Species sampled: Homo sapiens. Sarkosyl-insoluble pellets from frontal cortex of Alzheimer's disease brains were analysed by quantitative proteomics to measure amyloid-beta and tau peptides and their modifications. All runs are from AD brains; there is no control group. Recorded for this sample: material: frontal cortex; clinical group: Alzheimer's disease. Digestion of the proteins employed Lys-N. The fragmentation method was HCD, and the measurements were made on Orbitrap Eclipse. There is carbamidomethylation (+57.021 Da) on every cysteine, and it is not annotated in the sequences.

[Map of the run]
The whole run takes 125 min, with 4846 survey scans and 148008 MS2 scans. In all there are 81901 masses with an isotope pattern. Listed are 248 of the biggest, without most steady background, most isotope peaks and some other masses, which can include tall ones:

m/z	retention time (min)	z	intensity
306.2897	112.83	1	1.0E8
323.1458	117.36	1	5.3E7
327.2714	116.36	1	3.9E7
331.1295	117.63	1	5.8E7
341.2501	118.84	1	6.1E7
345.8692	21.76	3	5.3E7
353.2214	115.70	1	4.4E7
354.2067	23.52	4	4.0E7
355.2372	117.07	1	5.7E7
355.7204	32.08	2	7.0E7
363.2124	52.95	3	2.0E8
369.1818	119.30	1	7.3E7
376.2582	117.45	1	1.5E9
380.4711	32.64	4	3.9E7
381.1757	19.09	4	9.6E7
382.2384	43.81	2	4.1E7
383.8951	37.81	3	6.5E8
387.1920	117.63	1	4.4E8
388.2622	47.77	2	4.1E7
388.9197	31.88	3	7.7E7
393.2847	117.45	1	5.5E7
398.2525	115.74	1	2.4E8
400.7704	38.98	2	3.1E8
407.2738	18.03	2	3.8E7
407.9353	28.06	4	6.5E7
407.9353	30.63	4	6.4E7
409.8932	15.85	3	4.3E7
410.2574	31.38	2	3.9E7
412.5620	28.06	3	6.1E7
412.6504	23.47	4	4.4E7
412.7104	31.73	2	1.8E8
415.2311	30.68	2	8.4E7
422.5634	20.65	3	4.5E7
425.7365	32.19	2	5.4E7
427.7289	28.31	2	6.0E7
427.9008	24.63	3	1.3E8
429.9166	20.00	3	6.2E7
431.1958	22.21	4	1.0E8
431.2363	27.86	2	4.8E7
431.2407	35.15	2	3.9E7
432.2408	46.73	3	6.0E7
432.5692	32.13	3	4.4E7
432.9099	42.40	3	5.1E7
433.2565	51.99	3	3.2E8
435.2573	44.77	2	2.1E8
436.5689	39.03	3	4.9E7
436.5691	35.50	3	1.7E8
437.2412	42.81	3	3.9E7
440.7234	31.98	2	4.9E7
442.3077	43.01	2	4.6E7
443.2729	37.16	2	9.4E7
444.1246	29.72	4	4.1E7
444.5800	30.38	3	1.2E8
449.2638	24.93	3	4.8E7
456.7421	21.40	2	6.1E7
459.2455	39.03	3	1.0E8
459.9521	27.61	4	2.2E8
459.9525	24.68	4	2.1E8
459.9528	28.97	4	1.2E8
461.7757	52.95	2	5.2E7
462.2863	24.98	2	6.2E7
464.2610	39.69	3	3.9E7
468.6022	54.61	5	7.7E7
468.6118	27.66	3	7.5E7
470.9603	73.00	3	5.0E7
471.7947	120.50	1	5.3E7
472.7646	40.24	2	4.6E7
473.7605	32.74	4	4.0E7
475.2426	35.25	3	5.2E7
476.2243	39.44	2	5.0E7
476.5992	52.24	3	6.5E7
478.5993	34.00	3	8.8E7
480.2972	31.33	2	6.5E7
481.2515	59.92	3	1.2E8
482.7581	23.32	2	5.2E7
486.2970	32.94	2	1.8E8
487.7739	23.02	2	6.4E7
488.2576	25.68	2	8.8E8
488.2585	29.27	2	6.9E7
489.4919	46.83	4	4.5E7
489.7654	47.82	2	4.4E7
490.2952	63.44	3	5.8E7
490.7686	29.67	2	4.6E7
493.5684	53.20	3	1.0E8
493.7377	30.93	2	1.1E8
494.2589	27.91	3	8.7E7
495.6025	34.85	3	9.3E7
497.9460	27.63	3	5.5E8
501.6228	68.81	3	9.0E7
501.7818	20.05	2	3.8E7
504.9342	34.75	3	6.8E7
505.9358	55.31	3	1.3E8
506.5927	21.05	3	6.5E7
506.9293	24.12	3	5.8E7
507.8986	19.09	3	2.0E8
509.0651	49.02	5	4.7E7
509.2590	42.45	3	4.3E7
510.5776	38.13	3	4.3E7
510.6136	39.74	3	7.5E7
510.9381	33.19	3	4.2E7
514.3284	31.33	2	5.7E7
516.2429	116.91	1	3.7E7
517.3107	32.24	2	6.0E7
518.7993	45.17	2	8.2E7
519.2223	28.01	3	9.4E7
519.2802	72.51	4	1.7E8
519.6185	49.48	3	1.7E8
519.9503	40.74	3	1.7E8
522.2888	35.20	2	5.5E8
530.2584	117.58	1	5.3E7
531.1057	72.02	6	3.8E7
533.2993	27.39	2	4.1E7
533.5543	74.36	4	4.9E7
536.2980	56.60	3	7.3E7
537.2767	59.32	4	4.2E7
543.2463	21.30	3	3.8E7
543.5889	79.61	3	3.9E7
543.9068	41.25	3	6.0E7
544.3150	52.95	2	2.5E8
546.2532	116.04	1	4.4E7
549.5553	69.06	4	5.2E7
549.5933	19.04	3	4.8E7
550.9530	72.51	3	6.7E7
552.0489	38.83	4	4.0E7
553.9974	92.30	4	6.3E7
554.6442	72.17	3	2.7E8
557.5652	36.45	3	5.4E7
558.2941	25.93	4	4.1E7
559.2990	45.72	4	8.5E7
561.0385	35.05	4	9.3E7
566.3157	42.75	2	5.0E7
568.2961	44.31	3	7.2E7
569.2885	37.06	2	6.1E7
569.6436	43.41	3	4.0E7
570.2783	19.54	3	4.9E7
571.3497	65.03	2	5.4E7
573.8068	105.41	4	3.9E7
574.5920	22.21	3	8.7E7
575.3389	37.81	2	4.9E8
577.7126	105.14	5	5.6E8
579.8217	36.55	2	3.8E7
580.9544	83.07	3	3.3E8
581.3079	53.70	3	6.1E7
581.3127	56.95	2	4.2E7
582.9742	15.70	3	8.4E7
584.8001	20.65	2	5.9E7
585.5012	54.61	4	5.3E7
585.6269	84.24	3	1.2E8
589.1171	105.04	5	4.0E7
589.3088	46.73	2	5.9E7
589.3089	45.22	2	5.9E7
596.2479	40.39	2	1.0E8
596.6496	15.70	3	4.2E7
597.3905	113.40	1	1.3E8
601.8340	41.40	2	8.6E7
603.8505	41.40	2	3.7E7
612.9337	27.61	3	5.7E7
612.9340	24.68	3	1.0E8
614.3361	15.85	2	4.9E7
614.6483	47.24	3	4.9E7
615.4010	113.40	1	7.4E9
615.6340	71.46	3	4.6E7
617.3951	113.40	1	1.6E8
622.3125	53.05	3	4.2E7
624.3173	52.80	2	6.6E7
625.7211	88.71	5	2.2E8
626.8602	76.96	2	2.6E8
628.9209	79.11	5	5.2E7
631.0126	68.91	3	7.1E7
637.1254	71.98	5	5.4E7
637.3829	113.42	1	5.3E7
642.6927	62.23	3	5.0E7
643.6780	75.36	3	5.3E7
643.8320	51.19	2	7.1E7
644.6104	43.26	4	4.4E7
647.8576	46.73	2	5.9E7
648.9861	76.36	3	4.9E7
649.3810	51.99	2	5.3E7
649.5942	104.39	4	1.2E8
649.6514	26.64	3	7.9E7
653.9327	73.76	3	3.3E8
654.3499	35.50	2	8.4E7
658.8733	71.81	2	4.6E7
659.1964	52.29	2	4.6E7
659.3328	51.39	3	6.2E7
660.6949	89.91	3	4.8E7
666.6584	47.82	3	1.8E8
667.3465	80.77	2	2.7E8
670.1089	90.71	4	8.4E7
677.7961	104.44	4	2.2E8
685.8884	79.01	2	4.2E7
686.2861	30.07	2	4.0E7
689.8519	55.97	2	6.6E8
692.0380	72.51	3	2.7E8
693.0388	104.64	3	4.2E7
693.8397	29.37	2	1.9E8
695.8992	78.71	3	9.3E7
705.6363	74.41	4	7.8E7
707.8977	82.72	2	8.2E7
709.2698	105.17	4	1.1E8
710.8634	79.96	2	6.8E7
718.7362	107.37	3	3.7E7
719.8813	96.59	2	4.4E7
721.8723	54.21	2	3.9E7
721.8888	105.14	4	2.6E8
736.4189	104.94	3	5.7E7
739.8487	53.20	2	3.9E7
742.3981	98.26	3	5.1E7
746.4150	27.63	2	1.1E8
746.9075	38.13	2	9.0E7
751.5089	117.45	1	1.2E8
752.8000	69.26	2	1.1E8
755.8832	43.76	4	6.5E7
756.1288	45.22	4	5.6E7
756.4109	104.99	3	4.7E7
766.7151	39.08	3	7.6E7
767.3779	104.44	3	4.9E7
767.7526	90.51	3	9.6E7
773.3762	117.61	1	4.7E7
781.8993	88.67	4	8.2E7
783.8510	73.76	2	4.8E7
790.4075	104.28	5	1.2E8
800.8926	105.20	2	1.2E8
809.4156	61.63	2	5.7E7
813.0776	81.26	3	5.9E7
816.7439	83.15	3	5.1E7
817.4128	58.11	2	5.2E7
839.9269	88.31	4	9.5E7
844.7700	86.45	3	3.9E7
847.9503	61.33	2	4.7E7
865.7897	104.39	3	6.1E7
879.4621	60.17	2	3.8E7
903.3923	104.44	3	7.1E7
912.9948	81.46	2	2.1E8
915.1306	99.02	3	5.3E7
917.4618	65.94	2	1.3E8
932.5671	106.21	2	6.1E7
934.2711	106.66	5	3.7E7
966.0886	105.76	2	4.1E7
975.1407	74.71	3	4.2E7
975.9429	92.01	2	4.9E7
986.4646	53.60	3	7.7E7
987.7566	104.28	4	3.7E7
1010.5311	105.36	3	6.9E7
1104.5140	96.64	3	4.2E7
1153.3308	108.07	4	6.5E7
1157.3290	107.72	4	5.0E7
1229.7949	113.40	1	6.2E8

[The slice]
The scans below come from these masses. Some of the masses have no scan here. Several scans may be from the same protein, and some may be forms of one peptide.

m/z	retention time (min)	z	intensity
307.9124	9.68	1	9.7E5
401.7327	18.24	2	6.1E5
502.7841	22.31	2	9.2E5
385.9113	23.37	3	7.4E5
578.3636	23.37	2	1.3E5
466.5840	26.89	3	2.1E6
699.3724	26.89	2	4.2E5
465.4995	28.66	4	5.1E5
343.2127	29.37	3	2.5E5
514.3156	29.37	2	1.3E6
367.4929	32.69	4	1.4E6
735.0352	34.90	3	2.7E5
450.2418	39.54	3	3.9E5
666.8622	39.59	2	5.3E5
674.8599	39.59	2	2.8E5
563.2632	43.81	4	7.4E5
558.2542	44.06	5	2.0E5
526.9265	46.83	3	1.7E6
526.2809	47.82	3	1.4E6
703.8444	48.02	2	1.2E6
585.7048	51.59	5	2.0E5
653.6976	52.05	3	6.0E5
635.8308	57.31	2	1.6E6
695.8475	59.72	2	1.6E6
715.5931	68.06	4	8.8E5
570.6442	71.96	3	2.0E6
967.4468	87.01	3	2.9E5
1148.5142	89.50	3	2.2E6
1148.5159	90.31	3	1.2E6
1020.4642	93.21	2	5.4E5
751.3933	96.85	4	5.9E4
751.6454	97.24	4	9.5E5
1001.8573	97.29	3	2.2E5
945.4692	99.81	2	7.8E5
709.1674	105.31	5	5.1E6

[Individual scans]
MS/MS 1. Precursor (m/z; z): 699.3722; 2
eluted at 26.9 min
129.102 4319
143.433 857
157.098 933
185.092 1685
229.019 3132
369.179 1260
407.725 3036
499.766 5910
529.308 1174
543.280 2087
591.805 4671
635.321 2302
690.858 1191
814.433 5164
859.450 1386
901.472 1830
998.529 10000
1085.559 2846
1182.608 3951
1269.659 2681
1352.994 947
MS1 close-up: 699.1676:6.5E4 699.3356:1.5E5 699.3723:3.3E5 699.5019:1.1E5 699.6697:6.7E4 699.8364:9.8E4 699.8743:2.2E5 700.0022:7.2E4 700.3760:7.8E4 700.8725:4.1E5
Interpretation: KSPSPSPTSPGSLR
Posterior probability: 0.99
Peaks accounted for:
529.308,y5
814.433,y8 +PTS
407.725,y8^2+
901.472,y9 +S
998.529,y10 +P
499.766,y10^2+
1085.559,y11 +S
543.280,y11^2+
1182.608,y12 +P
591.805,y12^2+
1269.659,y13 +S
635.321,y13^2+
690.858,parent-NH3^2+
157.098,internal SP-CO
185.092,internal SP
369.179,internal SPSP

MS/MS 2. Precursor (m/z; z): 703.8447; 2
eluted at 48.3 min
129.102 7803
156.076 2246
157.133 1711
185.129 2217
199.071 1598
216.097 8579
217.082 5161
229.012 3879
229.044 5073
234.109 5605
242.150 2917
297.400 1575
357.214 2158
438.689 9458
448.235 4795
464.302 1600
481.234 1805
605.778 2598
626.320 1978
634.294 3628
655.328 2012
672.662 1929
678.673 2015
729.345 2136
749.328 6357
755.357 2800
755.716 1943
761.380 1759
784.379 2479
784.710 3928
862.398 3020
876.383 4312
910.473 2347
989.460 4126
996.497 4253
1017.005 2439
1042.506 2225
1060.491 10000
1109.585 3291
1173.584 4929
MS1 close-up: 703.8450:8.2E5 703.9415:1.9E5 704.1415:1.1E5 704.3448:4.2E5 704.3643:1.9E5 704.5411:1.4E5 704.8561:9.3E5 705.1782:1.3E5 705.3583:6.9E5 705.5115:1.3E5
Interpretation: KEVDEQM(ox)LAIQS
Posterior probability: 0.99
Peaks accounted for:
234.109,y2 +QS
357.214,b3 +KEV
729.345,b6 +DEQ
876.383,b7 +M(ox)
438.689,b7^2+
989.460,b8 +L
1060.491,b9 +A
1173.584,b10 +I
216.097,y2-H2O
217.082,y2-NH3
996.497,b9-CH4SO
1042.506,b9-H2O
1109.585,b10-CH4SO
157.133,internal LA-CO
185.129,internal LA
242.150,internal IQ

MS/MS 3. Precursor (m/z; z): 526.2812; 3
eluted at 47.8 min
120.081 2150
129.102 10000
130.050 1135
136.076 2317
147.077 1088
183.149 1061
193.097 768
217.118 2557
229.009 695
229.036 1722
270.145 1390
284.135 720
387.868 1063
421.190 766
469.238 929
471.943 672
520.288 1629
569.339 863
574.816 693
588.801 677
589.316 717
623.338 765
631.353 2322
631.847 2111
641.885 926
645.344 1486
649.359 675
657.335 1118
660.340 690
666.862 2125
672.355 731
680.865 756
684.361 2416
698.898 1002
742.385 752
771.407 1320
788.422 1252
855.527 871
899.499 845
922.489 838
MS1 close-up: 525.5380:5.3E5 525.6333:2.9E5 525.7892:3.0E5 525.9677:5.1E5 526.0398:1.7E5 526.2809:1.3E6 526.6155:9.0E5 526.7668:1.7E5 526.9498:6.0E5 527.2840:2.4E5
Interpretation: KVGGNLDSKGYGIATP
Posterior probability: 0.90
Peaks accounted for:
217.118,y2 +TP
569.339,b6
684.361,b7 +D
771.407,b8 +S
899.499,b9 +K
588.801,b12^2+ +GYG
645.344,b13^2+ +I
680.865,b14^2+ +A
270.145,y3-H2O
660.340,y7-H2O
788.422,y8-H2O
672.355,b14-NH3^2+
520.288,parent-H2O^3+
136.076,immonium Y

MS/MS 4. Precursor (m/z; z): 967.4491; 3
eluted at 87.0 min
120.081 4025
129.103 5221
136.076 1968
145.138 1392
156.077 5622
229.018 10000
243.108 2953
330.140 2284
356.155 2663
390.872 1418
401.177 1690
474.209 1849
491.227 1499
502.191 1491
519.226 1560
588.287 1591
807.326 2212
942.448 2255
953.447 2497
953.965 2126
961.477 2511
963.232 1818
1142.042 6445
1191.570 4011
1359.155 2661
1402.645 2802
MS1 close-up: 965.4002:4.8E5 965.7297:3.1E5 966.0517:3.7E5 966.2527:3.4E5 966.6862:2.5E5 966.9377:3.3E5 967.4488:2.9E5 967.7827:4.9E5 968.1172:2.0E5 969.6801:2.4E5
Interpretation: PSGNYVGDSDLQLERISVYYNEASSH
Posterior probability: 0.90
Peaks accounted for:
156.077,y1 +H
243.108,y2 +S
330.140,y3 +S
401.177,y4 +A
807.326,y7 +YNE
1142.042,y20^2+
1191.570,y21^2+ +V
356.155,b4
519.226,b5 +Y
502.191,b5-NH3
491.227,a5
136.076,immonium Y

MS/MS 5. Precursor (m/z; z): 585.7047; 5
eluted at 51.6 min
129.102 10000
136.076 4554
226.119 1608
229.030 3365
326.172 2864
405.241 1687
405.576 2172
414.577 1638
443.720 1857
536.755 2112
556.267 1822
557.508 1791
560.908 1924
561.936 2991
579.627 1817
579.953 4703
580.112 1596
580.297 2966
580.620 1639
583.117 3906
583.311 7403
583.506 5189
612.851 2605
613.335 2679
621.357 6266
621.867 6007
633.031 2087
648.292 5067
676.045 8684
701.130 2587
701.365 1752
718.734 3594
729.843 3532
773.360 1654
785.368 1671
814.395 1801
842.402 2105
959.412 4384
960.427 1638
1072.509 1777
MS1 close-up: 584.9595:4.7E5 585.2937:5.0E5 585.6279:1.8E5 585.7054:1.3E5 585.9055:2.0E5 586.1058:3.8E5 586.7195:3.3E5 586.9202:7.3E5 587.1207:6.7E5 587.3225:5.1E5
Interpretation: KIRGQVKNPGYPQSEGLLGECMIRHG
Posterior probability: 0.60
Peaks accounted for:
613.335,y5
773.360,y6 +C
959.412,y8 +GE
1072.509,y9 +L
536.755,y9^2+
729.843,y13^2+
842.402,y15^2+ +PQ
561.936,y15^3+
621.357,b11^2+
414.577,b11^3+
785.368,y14-NH3^2+
612.851,b11-NH3^2+
136.076,immonium Y

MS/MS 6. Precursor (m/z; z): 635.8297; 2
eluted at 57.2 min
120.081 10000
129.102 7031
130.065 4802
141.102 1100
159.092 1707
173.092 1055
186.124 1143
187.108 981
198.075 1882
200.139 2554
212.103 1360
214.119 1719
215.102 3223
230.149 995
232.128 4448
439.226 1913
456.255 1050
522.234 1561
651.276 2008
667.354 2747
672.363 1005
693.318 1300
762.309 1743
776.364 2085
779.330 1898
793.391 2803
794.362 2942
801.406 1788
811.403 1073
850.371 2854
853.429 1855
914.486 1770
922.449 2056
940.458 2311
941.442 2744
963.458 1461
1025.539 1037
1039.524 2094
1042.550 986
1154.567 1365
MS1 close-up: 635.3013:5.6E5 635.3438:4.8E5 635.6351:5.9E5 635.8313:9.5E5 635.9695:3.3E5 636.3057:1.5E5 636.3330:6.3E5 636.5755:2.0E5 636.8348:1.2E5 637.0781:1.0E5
Interpretation: KNVNPNWSVNV
Posterior probability: 0.99
Peaks accounted for:
232.128,y2 +NV
456.255,b4
667.354,b6 +PN
853.429,b7 +W
940.458,b8 +S
1039.524,b9 +V
214.119,y2-H2O
215.102,y2-NH3
439.226,b4-NH3
922.449,b8-H2O
159.092,immonium W
Apparently also in the isolation window: KTSDFNTFLAQEGCTKG, charge 3, m/z 635.30; its peaks: b2 230.149, y5 522.234, y6 651.276, b6 693.318, y7 779.330, b7 794.362, y8 850.371, y9 963.458

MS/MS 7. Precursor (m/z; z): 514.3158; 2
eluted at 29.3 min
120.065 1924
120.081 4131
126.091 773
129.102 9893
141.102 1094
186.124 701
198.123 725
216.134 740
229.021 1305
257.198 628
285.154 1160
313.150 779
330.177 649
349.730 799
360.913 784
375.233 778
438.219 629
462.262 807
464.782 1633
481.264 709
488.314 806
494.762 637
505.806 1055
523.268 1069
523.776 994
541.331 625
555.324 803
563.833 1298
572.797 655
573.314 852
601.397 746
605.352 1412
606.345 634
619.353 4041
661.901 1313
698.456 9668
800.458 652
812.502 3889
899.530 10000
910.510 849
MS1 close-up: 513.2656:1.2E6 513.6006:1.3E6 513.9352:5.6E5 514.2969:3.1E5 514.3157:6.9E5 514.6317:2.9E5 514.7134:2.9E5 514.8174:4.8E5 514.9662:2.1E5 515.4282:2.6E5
Interpretation: KSNPIIRTV
Posterior probability: 0.99
Peaks accounted for:
375.233,y3 +RTV
488.314,y4 +I
601.397,y5 +I
698.456,y6 +P
349.730,y6^2+
812.502,y7 +N
899.530,y8 +S
216.134,b2 +KS
330.177,b3 +N
198.123,b2-H2O
313.150,b3-NH3
505.806,parent-NH3^2+

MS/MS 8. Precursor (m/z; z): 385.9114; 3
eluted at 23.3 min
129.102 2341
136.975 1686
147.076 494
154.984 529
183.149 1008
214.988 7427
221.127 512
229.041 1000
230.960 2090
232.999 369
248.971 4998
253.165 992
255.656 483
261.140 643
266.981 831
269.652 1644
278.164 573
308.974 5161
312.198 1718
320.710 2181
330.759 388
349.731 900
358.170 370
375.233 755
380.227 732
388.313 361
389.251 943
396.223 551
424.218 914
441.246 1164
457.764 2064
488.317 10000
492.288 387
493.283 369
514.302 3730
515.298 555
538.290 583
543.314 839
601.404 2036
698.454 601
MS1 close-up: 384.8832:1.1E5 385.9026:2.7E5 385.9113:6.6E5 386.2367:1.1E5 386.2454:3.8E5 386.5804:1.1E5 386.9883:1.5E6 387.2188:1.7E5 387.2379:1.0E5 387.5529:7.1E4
Against scan 7, this peptide measures about 128.10 Da heavier. Recurring here: that scan's y3, y4, y5, y6 and y6^2+.
Interpretation: KKSNPIIRTV
Posterior probability: 0.99
Peaks accounted for:
375.233,y3 +RTV
488.317,y4 +I
601.404,y5 +I
698.454,y6 +P
349.731,y6^2+
129.102,b2^2+ +KK
278.164,b5^2+ +SNP
441.246,b4-NH3
221.127,b4-NH3^2+
269.652,b5-NH3^2+

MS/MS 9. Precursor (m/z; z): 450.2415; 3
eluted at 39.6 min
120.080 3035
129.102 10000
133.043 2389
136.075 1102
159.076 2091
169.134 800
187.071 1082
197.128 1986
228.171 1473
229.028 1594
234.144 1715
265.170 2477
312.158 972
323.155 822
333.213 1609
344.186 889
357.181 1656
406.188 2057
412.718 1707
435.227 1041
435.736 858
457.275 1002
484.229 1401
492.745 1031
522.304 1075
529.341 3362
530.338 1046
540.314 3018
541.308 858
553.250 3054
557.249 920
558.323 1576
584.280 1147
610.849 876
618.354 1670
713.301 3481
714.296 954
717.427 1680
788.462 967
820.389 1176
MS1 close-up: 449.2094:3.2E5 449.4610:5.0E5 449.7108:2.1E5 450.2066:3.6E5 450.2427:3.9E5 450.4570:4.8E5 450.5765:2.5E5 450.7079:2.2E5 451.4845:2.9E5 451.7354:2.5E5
Interpretation: KQSLTM(ox)DPVVKS
Posterior probability: 0.90
Peaks accounted for:
234.144,y2 +KS
333.213,y3 +V
529.341,y5 +PV
265.170,y5^2+
457.275,b4
558.323,b5 +T
820.389,b7 +M(ox)D
120.080,b2-H2O^2+
540.314,b5-H2O
541.308,b5-NH3

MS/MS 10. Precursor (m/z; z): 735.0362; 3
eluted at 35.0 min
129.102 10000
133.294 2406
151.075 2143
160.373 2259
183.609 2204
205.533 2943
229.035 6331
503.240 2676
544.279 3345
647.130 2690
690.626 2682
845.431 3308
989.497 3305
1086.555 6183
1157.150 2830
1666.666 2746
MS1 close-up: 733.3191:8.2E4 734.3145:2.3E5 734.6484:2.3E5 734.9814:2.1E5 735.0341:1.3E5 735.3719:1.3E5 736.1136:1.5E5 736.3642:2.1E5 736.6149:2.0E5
Interpretation: KSPASTSSVNGTPGSQLSTPRSG
Posterior probability: 0.60
Peaks accounted for:
989.497,y10
1086.555,y11 +P
845.431,b9
183.609,b4-H2O^2+

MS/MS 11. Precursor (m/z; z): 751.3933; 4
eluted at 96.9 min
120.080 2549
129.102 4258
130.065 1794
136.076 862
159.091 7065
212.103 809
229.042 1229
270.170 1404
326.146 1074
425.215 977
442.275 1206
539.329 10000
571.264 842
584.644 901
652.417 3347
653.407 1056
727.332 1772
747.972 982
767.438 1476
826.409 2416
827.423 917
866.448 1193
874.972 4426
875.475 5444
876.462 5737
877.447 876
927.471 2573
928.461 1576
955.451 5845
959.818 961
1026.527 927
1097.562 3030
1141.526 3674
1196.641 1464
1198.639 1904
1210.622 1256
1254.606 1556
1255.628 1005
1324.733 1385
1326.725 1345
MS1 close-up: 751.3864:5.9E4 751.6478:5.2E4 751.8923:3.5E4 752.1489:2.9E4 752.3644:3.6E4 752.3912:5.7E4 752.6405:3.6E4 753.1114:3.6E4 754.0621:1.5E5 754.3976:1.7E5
Interpretation: KNSSYFVEWIPNNVKVAVCDIPPRGL
Posterior probability: 0.99
Peaks accounted for:
442.275,y4
539.329,y5 +P
270.170,y5^2+
652.417,y6 +I
767.438,y7 +D
927.471,y8 +C
1026.527,y9 +V
1097.562,y10 +A
1196.641,y11 +V
1324.733,y12 +K
874.972,y16^2+
727.332,b6
826.409,b7 +V
955.451,b8 +E
1141.526,b9 +W
571.264,b9^2+
1254.606,b10 +I
866.448,y16-NH3^2+
212.103,internal PN
326.146,internal PNN
425.215,internal PNNV
120.080,immonium F
136.076,immonium Y
159.091,immonium W
875.475,y16^2+ isotope

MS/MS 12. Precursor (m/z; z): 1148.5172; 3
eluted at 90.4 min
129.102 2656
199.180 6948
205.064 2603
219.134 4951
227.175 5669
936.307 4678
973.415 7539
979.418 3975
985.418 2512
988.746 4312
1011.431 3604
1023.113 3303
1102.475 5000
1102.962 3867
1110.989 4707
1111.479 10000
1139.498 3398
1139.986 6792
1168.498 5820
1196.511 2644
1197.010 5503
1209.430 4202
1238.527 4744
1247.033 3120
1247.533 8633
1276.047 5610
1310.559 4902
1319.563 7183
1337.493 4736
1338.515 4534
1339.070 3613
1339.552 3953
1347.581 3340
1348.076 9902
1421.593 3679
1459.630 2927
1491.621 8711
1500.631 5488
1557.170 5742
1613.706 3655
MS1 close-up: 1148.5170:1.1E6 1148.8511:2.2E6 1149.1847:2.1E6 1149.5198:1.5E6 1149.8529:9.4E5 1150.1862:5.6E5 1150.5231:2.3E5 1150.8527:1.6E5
Interpretation: KECENCDCLQGFQLTHSLGGGTGSGM(ox)GTLLIS
Posterior probability: 0.90
Peaks accounted for:
219.134,y2 +IS
936.307,b7
1209.430,b9 +CL
1337.493,b10 +Q
1110.989,b18^2+
1139.498,b19^2+ +G
1196.511,b21^2+ +GG
1247.033,b22^2+ +T
1347.581,b25^2+ +GSG
1102.475,b18-NH3^2+
1238.527,b22-NH3^2+
1310.559,b24-NH3^2+
1339.070,b25-NH3^2+
1491.621,b28-NH3^2+
1197.010,b21^2+ isotope
1247.533,b22^2+ isotope
1348.076,b25^2+ isotope

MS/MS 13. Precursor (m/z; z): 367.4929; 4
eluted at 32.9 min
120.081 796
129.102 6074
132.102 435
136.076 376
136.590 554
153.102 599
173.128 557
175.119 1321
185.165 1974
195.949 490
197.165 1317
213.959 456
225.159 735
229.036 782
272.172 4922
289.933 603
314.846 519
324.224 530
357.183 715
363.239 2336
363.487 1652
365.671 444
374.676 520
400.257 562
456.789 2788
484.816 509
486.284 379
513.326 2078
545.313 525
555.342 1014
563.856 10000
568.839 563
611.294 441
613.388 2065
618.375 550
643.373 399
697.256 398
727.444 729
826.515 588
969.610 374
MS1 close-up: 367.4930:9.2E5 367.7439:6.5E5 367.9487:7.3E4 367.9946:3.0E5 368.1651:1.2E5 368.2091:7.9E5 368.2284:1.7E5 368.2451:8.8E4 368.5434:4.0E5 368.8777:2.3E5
Interpretation: KLVTIIRSGVKPR
Posterior probability: 0.99
Peaks accounted for:
175.119,y1 +R
272.172,y2 +P
136.590,y2^2+
456.789,y8^2+
513.326,y9^2+ +I
563.856,y10^2+ +T
613.388,y11^2+ +V
484.816,b9^2+
555.342,y10-NH3^2+
225.159,b2-NH3
324.224,b3-NH3
363.239,parent-NH3^4+
363.487,parent-NH3^4+ isotope

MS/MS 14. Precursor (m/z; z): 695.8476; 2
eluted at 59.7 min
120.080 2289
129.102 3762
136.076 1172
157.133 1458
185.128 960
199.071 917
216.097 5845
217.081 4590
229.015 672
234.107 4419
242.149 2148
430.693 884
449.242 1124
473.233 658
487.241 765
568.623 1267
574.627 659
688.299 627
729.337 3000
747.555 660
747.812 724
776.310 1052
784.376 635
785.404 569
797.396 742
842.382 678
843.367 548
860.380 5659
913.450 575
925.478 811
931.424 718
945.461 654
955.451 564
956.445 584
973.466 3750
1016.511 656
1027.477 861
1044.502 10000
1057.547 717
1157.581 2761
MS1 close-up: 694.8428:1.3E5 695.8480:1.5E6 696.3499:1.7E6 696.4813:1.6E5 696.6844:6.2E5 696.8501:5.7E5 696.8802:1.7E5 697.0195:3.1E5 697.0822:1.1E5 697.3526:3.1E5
Against scan 2, the neutral mass is about 15.99 Da lighter. Recurring here: that scan's b6 and y2. Shifted by that mass, divided by the ion's charge: scan 2's b7 to 860.380, b7^2+ to 430.693, b8 to 973.466, b9 to 1044.502, b10 to 1157.581.
Interpretation: KEVDEQMLAIQS
Posterior probability: 0.90
Peaks accounted for:
234.107,y2 +QS
729.337,b6
860.380,b7 +M
430.693,b7^2+
973.466,b8 +L
487.241,b8^2+
1044.502,b9 +A
1157.581,b10 +I
216.097,y2-H2O
217.081,y2-NH3
955.451,b8-H2O
956.445,b8-NH3
1027.477,b9-NH3
1016.511,a9
157.133,internal LA-CO
185.128,internal LA
242.149,internal IQ

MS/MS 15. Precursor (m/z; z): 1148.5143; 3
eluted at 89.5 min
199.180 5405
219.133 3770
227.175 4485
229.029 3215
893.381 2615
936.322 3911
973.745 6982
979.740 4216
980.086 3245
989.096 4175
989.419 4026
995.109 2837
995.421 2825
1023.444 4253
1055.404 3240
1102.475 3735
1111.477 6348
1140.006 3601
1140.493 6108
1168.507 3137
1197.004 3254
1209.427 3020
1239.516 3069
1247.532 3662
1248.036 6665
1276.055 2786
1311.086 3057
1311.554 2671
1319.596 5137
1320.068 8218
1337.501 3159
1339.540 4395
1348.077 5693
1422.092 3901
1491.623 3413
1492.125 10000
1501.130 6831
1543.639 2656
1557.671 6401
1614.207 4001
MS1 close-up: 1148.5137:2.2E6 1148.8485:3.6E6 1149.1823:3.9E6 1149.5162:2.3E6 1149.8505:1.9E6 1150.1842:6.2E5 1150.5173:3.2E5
Same precursor as scan 12. Shared peaks include that scan's b7, b9, b10 and y2.
Interpretation: KECENCDCLQGFQLTHSLGGGTGSGM(ox)GTLLIS
Posterior probability: 0.60
Peaks accounted for:
219.133,y2 +IS
936.322,b7
1209.427,b9 +CL
1337.501,b10 +Q
1102.475,b18-NH3^2+
1491.623,b28-NH3^2+
1492.125,b28-NH3^2+ isotope

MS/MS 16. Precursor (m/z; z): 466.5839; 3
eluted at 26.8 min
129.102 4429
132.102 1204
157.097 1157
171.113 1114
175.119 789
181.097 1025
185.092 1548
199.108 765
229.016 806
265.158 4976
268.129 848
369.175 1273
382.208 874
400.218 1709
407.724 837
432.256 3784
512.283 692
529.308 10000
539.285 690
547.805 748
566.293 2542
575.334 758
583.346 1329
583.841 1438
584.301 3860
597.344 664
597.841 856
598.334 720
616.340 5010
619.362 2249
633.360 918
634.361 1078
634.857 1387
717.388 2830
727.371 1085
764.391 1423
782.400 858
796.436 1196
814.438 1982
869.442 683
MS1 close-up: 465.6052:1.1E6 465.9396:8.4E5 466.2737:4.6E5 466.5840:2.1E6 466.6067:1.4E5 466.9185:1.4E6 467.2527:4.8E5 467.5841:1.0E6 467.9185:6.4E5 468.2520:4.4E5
Same neutral mass as scan 1, in a different charge state and at about the same time. Shared peaks include that scan's y5, y8 and y8^2+.
Interpretation: KSPSPSPTSPGSLR
Posterior probability: 0.99
Peaks accounted for:
175.119,y1 +R
432.256,y4 +GSL
529.308,y5 +P
265.158,y5^2+
616.340,y6 +S
717.388,y7 +T
814.438,y8 +P
407.724,y8^2+
157.097,b3^2+ +KSP
400.218,b4 +S
584.301,b6 +PS
782.400,b8 +PT
869.442,b9 +S
512.283,y5-NH3
598.334,y6-H2O
796.436,y8-H2O
199.108,b2-NH3
382.208,b4-H2O
566.293,b6-H2O
764.391,b8-H2O
185.092,internal SP
369.175,internal SPSP

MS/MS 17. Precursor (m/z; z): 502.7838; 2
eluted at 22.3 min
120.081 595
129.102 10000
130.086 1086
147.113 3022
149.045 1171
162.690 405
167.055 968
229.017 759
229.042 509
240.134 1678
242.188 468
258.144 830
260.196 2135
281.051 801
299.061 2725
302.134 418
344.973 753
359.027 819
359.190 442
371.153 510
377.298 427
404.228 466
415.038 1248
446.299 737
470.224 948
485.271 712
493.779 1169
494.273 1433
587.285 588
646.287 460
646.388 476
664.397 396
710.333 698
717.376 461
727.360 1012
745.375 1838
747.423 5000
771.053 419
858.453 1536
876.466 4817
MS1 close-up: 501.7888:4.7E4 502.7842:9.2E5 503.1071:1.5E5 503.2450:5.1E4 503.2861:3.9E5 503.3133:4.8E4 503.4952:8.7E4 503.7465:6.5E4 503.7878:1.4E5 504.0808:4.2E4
Interpretation: KETAESVLK
Posterior probability: 0.95
Peaks accounted for:
147.113,y1 +K
260.196,y2 +L
446.299,y4 +SV
747.423,y7 +TAE
876.466,y8 +E
258.144,b2 +KE
359.190,b3 +T
745.375,b7
858.453,b8 +L
129.102,y1-H2O
130.086,y1-NH3
242.188,y2-H2O
240.134,b2-H2O
727.360,b7-H2O
717.376,a7
493.779,parent-H2O^2+
494.273,parent-NH3^2+
302.134,internal ETA

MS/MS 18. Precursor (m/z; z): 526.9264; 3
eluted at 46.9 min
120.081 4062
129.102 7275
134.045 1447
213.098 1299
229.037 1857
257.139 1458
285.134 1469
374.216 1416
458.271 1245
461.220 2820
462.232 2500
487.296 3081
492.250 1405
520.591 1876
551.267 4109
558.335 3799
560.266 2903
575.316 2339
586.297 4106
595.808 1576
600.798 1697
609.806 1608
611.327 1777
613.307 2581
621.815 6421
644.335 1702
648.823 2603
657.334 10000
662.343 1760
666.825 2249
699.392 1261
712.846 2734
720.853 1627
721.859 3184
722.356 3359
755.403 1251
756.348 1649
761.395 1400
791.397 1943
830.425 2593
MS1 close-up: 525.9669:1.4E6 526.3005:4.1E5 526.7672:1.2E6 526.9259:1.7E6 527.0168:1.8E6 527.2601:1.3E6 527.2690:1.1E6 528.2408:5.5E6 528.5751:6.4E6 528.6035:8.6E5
Interpretation: KRNQSFCPTVNLD
Posterior probability: 0.99
Peaks accounted for:
134.045,y1 +D
761.395,b6
461.220,b7^2+ +C
560.266,b9^2+ +PT
609.806,b10^2+ +V
666.825,b11^2+ +N
551.267,b9-H2O^2+
600.798,b10-H2O^2+
120.081,immonium F

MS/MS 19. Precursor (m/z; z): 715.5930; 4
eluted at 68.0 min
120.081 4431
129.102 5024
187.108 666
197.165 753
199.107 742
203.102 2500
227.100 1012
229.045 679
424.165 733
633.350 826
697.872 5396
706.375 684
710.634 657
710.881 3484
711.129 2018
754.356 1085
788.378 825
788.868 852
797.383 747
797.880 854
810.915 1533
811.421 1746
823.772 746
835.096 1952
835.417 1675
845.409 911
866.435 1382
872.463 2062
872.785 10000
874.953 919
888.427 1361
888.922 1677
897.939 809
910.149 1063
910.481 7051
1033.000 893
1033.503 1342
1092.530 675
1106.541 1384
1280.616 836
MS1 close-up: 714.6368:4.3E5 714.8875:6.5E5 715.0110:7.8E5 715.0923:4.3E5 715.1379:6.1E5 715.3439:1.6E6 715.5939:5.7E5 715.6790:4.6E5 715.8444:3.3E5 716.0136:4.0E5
Interpretation: KPKPREPFDLGEPEQSN(deam)GGFPCTTAP isolated at M+2
Posterior probability: 0.90
Peaks accounted for:
187.108,y2 +AP
633.350,b11^2+
697.872,b12^2+ +E
810.915,b14^2+ +PE
874.953,b15^2+ +Q
1033.000,b19^2+
1106.541,b20^2+ +F
866.435,b15-NH3^2+
120.081,immonium F
811.421,b14^2+ isotope
1033.503,b19^2+ isotope

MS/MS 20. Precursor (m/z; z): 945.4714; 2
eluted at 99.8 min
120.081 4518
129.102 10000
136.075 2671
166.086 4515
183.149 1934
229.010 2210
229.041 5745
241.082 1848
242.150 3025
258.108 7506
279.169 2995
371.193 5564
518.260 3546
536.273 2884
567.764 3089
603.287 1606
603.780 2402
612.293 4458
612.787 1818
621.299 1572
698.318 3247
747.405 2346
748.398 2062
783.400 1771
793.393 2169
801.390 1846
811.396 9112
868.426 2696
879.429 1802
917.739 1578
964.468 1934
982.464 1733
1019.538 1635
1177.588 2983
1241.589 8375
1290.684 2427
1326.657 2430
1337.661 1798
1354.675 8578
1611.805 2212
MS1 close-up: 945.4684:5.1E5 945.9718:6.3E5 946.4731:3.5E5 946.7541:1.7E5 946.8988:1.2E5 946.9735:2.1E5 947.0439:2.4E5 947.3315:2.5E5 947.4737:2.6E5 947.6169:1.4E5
Interpretation: KM(ox)SSTFIGNSTAIQELF
Posterior probability: 0.99
Peaks accounted for:
166.086,y1 +F
279.169,y2 +L
536.273,y4 +QE
698.318,b6
811.396,b7 +I
868.426,b8 +G
982.464,b9 +N
1241.589,b12 +STA
621.299,b12^2+
1354.675,b13 +I
518.260,y4-H2O
747.405,b7-CH4SO
793.393,b7-H2O
964.468,b9-H2O
1177.588,b12-CH4SO
612.293,b12-H2O^2+
612.787,b12-NH3^2+
1337.661,b13-NH3
242.150,internal IQ
258.108,internal QE
371.193,internal IQE
120.081,immonium F

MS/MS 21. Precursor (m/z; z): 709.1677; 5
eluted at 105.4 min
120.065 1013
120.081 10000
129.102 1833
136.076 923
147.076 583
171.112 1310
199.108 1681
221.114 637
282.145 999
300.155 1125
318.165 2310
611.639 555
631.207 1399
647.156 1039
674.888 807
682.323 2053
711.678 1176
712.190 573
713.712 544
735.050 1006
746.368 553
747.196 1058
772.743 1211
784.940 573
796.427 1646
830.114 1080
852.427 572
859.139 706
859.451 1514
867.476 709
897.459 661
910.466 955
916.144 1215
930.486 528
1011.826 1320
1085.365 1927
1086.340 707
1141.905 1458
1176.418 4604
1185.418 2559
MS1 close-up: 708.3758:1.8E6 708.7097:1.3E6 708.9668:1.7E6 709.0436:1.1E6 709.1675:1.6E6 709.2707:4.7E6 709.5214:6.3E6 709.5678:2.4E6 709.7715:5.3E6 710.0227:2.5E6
Interpretation: KMSSTFIGNSTAIQELFKRISEQFTAM(ox)FRR isolated at M+1
Posterior probability: 0.55
Peaks accounted for:
735.050,y17^3+
772.743,y18^3+ +I
796.427,y19^3+ +A
830.114,y20^3+ +T
916.144,y23^3+ +GNS
682.323,b6
852.427,b8 +IG
120.081,immonium F

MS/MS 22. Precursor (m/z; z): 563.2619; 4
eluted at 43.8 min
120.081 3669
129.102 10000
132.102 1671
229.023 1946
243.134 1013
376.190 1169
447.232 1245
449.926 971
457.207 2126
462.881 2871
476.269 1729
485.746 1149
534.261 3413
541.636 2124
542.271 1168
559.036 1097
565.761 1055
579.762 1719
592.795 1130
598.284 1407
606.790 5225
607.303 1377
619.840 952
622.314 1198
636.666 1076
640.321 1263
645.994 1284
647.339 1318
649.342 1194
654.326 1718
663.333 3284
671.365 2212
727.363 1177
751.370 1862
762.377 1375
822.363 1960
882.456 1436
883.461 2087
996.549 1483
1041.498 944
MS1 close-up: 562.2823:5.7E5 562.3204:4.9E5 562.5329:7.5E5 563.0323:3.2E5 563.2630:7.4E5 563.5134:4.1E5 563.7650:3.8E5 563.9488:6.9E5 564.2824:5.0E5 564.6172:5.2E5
Interpretation: KNKEDQYDHLDAADMTKVE
Posterior probability: 0.60
Peaks accounted for:
476.269,y4
607.303,y5 +M
579.762,b9^2+
462.881,b11^3+ +LD
822.363,b14^2+ +AAD
606.790,y11-NH3^2+
598.284,b5-NH3

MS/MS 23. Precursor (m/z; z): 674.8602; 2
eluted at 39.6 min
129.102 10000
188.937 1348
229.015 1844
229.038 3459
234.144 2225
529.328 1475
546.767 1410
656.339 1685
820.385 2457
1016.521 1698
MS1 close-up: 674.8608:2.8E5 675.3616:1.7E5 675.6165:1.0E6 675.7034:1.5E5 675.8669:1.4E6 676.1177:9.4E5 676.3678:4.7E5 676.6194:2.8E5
Same neutral mass as scan 9, in a different charge state and at about the same time. Recurring here: scan 9's b7, y2 and y5.
Interpretation: KQSLTM(ox)DPVVKS
Posterior probability: 0.90
Peaks accounted for:
234.144,y2 +KS
529.328,y5 +PVV
820.385,b7
1016.521,b9 +PV

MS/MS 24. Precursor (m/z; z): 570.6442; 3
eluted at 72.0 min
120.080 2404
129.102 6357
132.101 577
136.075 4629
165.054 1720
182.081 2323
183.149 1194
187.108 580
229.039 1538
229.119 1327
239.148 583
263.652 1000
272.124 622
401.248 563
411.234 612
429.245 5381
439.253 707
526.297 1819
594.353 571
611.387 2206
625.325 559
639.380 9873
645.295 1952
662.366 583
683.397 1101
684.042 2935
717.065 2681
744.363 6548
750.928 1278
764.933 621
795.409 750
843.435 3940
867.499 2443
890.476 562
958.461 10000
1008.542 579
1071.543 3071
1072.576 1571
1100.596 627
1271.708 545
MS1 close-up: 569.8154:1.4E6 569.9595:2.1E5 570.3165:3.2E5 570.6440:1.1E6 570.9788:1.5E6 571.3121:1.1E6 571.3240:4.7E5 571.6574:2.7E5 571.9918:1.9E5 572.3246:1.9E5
Interpretation: KTGAAPIIDVVRSGYY
Posterior probability: 0.99
Peaks accounted for:
182.081,y1 +Y
645.295,y5
744.363,y6 +V
843.435,y7 +V
958.461,y8 +D
1071.543,y9 +I
429.245,b5
526.297,b6 +P
263.652,b6^2+
639.380,b7 +I
867.499,b9 +ID
683.397,b14^2+
764.933,b15^2+ +Y
411.234,b5-H2O
401.248,a5
611.387,a7
229.119,internal ID
439.253,internal PIID
136.075,immonium Y

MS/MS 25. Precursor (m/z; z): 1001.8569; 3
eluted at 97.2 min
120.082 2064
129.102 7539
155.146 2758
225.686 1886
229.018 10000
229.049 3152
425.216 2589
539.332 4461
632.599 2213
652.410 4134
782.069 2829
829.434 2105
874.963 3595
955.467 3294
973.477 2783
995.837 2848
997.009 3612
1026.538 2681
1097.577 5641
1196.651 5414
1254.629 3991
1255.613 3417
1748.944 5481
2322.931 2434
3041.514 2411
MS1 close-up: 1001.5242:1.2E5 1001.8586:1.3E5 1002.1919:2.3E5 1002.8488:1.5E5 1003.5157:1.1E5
Interpretation: KNSSYFVEWIPNNVKVAVCDIPPRGL isolated at M+1
Posterior probability: 0.90
Peaks accounted for:
539.332,y5
652.410,y6 +I
1026.538,y9 +VCD
1097.577,y10 +A
1196.651,y11 +V
1748.944,y16
874.963,y16^2+
955.467,b8
1254.629,b10 +WI
995.837,parent-NH3^3+
425.216,internal PNNV
120.082,immonium F

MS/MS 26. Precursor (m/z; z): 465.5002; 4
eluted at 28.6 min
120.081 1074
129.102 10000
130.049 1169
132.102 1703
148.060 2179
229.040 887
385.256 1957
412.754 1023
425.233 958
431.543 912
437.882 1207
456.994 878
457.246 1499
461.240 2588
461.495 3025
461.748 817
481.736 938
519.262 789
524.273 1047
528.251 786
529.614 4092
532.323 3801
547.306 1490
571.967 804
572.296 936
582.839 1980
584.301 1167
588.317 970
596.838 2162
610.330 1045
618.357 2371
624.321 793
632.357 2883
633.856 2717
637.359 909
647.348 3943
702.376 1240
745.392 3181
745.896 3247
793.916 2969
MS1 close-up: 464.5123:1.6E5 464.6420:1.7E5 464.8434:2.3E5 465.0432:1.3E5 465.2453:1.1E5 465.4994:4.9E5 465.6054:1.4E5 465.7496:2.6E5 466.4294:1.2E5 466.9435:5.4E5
Interpretation: KGSPSEVRENKDFIRP
Posterior probability: 0.90
Peaks accounted for:
385.256,y3 +IRP
532.323,y4 +F
647.348,y5 +D
637.359,y10^2+
425.233,y10^3+
745.392,y12^2+ +SE
793.916,y13^2+ +P
529.614,y13^3+
457.246,b5
461.240,parent-NH3^4+
120.081,immonium F
461.495,parent-NH3^4+ isotope
461.748,parent-NH3^4+ 2nd isotope
745.896,y12^2+ isotope

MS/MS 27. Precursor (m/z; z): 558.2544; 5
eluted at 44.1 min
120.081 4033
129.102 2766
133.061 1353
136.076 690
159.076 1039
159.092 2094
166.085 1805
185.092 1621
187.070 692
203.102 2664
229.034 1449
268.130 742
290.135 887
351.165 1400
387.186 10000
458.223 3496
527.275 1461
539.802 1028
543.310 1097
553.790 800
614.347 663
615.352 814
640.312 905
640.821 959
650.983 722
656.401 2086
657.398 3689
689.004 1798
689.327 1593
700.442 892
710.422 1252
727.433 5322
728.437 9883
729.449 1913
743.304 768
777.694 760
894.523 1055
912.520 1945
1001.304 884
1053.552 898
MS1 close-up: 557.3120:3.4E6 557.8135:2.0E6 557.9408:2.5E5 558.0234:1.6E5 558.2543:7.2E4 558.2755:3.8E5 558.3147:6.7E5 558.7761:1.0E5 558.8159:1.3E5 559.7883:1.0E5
Interpretation: no reliable match

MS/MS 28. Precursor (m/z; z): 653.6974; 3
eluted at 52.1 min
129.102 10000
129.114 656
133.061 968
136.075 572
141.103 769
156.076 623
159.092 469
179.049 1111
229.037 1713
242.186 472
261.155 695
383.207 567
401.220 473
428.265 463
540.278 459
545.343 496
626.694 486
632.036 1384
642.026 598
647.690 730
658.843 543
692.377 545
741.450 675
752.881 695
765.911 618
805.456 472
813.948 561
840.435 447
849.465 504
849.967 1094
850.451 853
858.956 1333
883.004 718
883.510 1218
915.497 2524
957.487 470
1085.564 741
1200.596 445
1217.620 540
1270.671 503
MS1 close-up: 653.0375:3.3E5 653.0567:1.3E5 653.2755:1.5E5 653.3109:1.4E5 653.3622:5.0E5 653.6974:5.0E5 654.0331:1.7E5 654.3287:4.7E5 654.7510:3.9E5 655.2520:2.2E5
Interpretation: KLWTLVSEQTRVNAAKN isolated at M+1
Posterior probability: 0.99
Peaks accounted for:
133.061,y1 +N
261.155,y2 +K
1217.620,y11
658.843,y12^2+ +V
765.911,y14^2+ +TL
858.956,y15^2+ +W
915.497,y16^2+ +L
242.186,b2 +KL
428.265,b3 +W
813.948,b14^2+
849.465,b15^2+ +A
1200.596,y11-NH3
647.690,parent-NH3^3+
383.207,internal LWT-H2O
401.220,internal LWT
129.114,immonium R
159.092,immonium W
849.967,b15^2+ isotope

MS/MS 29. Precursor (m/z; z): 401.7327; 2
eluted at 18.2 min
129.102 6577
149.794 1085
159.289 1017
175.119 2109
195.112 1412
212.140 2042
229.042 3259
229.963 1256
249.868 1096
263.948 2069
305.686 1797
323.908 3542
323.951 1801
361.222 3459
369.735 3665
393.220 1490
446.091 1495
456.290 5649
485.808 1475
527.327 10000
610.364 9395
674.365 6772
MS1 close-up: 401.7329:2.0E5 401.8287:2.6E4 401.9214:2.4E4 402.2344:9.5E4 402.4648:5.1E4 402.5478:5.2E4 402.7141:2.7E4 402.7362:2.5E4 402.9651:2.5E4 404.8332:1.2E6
Interpretation: KM(ox)APALR
Posterior probability: 0.95
Peaks accounted for:
175.119,y1 +R
456.290,y4 +PAL
527.327,y5 +A
674.365,y6 +M(ox)
610.364,y6-CH4SO
212.140,b2-CH4SO
369.735,parent-CH4SO^2+
393.220,parent-NH3^2+

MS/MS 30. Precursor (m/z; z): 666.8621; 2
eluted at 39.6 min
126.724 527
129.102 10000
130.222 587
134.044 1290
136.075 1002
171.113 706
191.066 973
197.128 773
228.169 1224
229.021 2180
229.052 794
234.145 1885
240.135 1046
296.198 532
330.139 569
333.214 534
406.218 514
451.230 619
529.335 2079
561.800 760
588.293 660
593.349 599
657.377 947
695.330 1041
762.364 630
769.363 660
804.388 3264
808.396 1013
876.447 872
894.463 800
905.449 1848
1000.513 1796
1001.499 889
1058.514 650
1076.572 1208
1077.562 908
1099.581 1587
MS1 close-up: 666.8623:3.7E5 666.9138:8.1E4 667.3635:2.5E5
Relative to scan 9, the neutral mass is about 15.99 Da lighter. Shared peaks include that scan's y2, y3 and y5. Moved by the same mass: that scan's b7 to 804.388.
Interpretation: KQSLTMDPVVKS
Posterior probability: 0.99
Peaks accounted for:
234.145,y2 +KS
333.214,y3 +V
529.335,y5 +PV
876.447,y8 +TMD
1076.572,y10 +SL
804.388,b7
451.230,b8^2+ +P
1000.513,b9 +V
1099.581,b10 +V
240.135,b2-NH3
296.198,internal PVV

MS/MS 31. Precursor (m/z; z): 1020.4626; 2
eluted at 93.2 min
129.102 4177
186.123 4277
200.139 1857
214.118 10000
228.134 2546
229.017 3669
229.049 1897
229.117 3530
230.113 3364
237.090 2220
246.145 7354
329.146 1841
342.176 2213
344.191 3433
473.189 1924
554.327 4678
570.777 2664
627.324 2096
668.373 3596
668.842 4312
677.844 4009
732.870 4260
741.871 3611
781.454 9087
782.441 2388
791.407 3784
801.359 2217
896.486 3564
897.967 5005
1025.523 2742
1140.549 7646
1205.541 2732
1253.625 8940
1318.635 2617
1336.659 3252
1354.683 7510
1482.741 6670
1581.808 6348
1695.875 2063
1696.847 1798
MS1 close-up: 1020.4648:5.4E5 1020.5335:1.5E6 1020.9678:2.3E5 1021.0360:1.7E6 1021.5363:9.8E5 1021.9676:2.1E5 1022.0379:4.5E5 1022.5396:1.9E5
Interpretation: KELGGESNFGDALLDAGESM
Posterior probability: 0.60
Peaks accounted for:
237.090,y2 +SM
1205.541,b12
1318.635,b13 +L
Apparently also in the isolation window: KQSPINIDEDLTQVNVNL, charge 2, m/z 1020.53; its peaks: y2 246.145, b3 344.191, b5 554.327, b6 668.373, b7 781.454, b8 896.486, b9 1025.523, b10 1140.549, b12 1354.683, b13 1482.741, b14 1581.808

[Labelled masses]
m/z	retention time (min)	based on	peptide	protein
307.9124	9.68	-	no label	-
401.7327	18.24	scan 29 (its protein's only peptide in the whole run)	KM(ox)APALR	NDUFS7 (rests on one peptide)
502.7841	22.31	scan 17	KETAESVLK	HSPA4
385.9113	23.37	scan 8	KKSNPIIRTV	CYB5R3
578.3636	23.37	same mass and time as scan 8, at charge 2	KKSNPIIRTV	CYB5R3
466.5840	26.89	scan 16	KSPSPSPTSPGSLR	DCLK1
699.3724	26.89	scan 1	KSPSPSPTSPGSLR	DCLK1
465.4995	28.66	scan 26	KGSPSEVRENKDFIRP	DCLK1
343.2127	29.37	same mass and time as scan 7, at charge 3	KSNPIIRTV	CYB5R3
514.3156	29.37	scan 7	KSNPIIRTV	CYB5R3
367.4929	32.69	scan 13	KLVTIIRSGVKPR	DCLK1 (or a close relative)
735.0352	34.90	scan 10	KSPASTSSVNGTPGSQLSTPRSG (uncertain)	DCLK1, if the peptide is right
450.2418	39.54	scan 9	KQSLTM(ox)DPVVKS	HSPA4
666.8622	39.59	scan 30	KQSLTMDPVVKS	HSPA4
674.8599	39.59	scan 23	KQSLTM(ox)DPVVKS	HSPA4
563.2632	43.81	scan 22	KNKEDQYDHLDAADMTKVE (uncertain)	HSPA4, if the peptide is right
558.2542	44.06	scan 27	no label	-
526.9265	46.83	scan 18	KRNQSFCPTVNLD	RPL27A
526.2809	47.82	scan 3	KVGGNLDSKGYGIATP	GRIA2 (or a close relative)
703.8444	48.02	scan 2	KEVDEQM(ox)LAIQS	TUBB3 (or a close relative)
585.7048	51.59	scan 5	KIRGQVKNPGYPQSEGLLGECMIRHG (uncertain)	SH3GL1, if the peptide is right
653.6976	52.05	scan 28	KLWTLVSEQTRVNAAKN isolated at M+1	RPL27A
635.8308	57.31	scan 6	KNVNPNWSVNV	DCLK1 (or a close relative)
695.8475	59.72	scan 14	KEVDEQMLAIQS	TUBB3 (or a close relative)
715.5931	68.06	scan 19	KPKPREPFDLGEPEQSN(deam)GGFPCTTAP isolated at M+2	SH3GL1
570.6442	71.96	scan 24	KTGAAPIIDVVRSGYY	RPL27A
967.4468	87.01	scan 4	PSGNYVGDSDLQLERISVYYNEASSH	TUBB3
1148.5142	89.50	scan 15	KECENCDCLQGFQLTHSLGGGTGSGM(ox)GTLLIS (uncertain)	TUBB3, if the peptide is right
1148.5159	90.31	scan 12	KECENCDCLQGFQLTHSLGGGTGSGM(ox)GTLLIS	TUBB3
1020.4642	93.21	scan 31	KELGGESNFGDALLDAGESM (uncertain)	SH3GL1, if the peptide is right
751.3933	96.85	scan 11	KNSSYFVEWIPNNVKVAVCDIPPRGL	TUBB3 (or a close relative)
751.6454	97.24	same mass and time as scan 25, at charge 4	KNSSYFVEWIPNNVKVAVCDIPPRGL isolated at M+1	TUBB3 (or a close relative)
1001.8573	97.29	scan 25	KNSSYFVEWIPNNVKVAVCDIPPRGL isolated at M+1	TUBB3 (or a close relative)
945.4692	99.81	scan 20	KM(ox)SSTFIGNSTAIQELF	TUBB3
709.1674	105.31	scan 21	KMSSTFIGNSTAIQELFKRISEQFTAM(ox)FRR isolated at M+1 (uncertain)	TUBB3, if the peptide is right

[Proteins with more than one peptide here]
- Scans 1, 6, 13, 16 and 26: 4 peptides of Serine/threonine-protein kinase DCLK1 (DCLK1, O15075). These scans cover residues 144-154, 170-198 and 329-342 of its 740 residues. 2 of the peptides could also come from a close relative. Scan 10 may belong here too.
- Scans 2, 4, 11, 12, 14, 20 and 25: 5 peptides of Tubulin beta-3 chain (TUBB3, Q13509). These scans cover residues 32-57, 122-153 and 324-378 of its 450 residues. 2 of the peptides could also come from a close relative. Scans 15 and 21 may belong here too.
- Scans 7 and 8: 2 peptides of NADH-cytochrome b5 reductase 3 (CYB5R3, P00387). These scans cover residues 163-172 of its 301 residues.
- Scans 9, 17, 23 and 30: 2 peptides of Heat shock 70 kDa protein 4 (HSPA4, P34932). These scans cover residues 126-134 and 754-765 of its 840 residues. Scan 22 may belong here too.
- Scans 18, 24 and 28: 3 peptides of Large ribosomal subunit protein uL15 (RPL27A, P46776). These scans cover residues 64-109 of its 148 residues.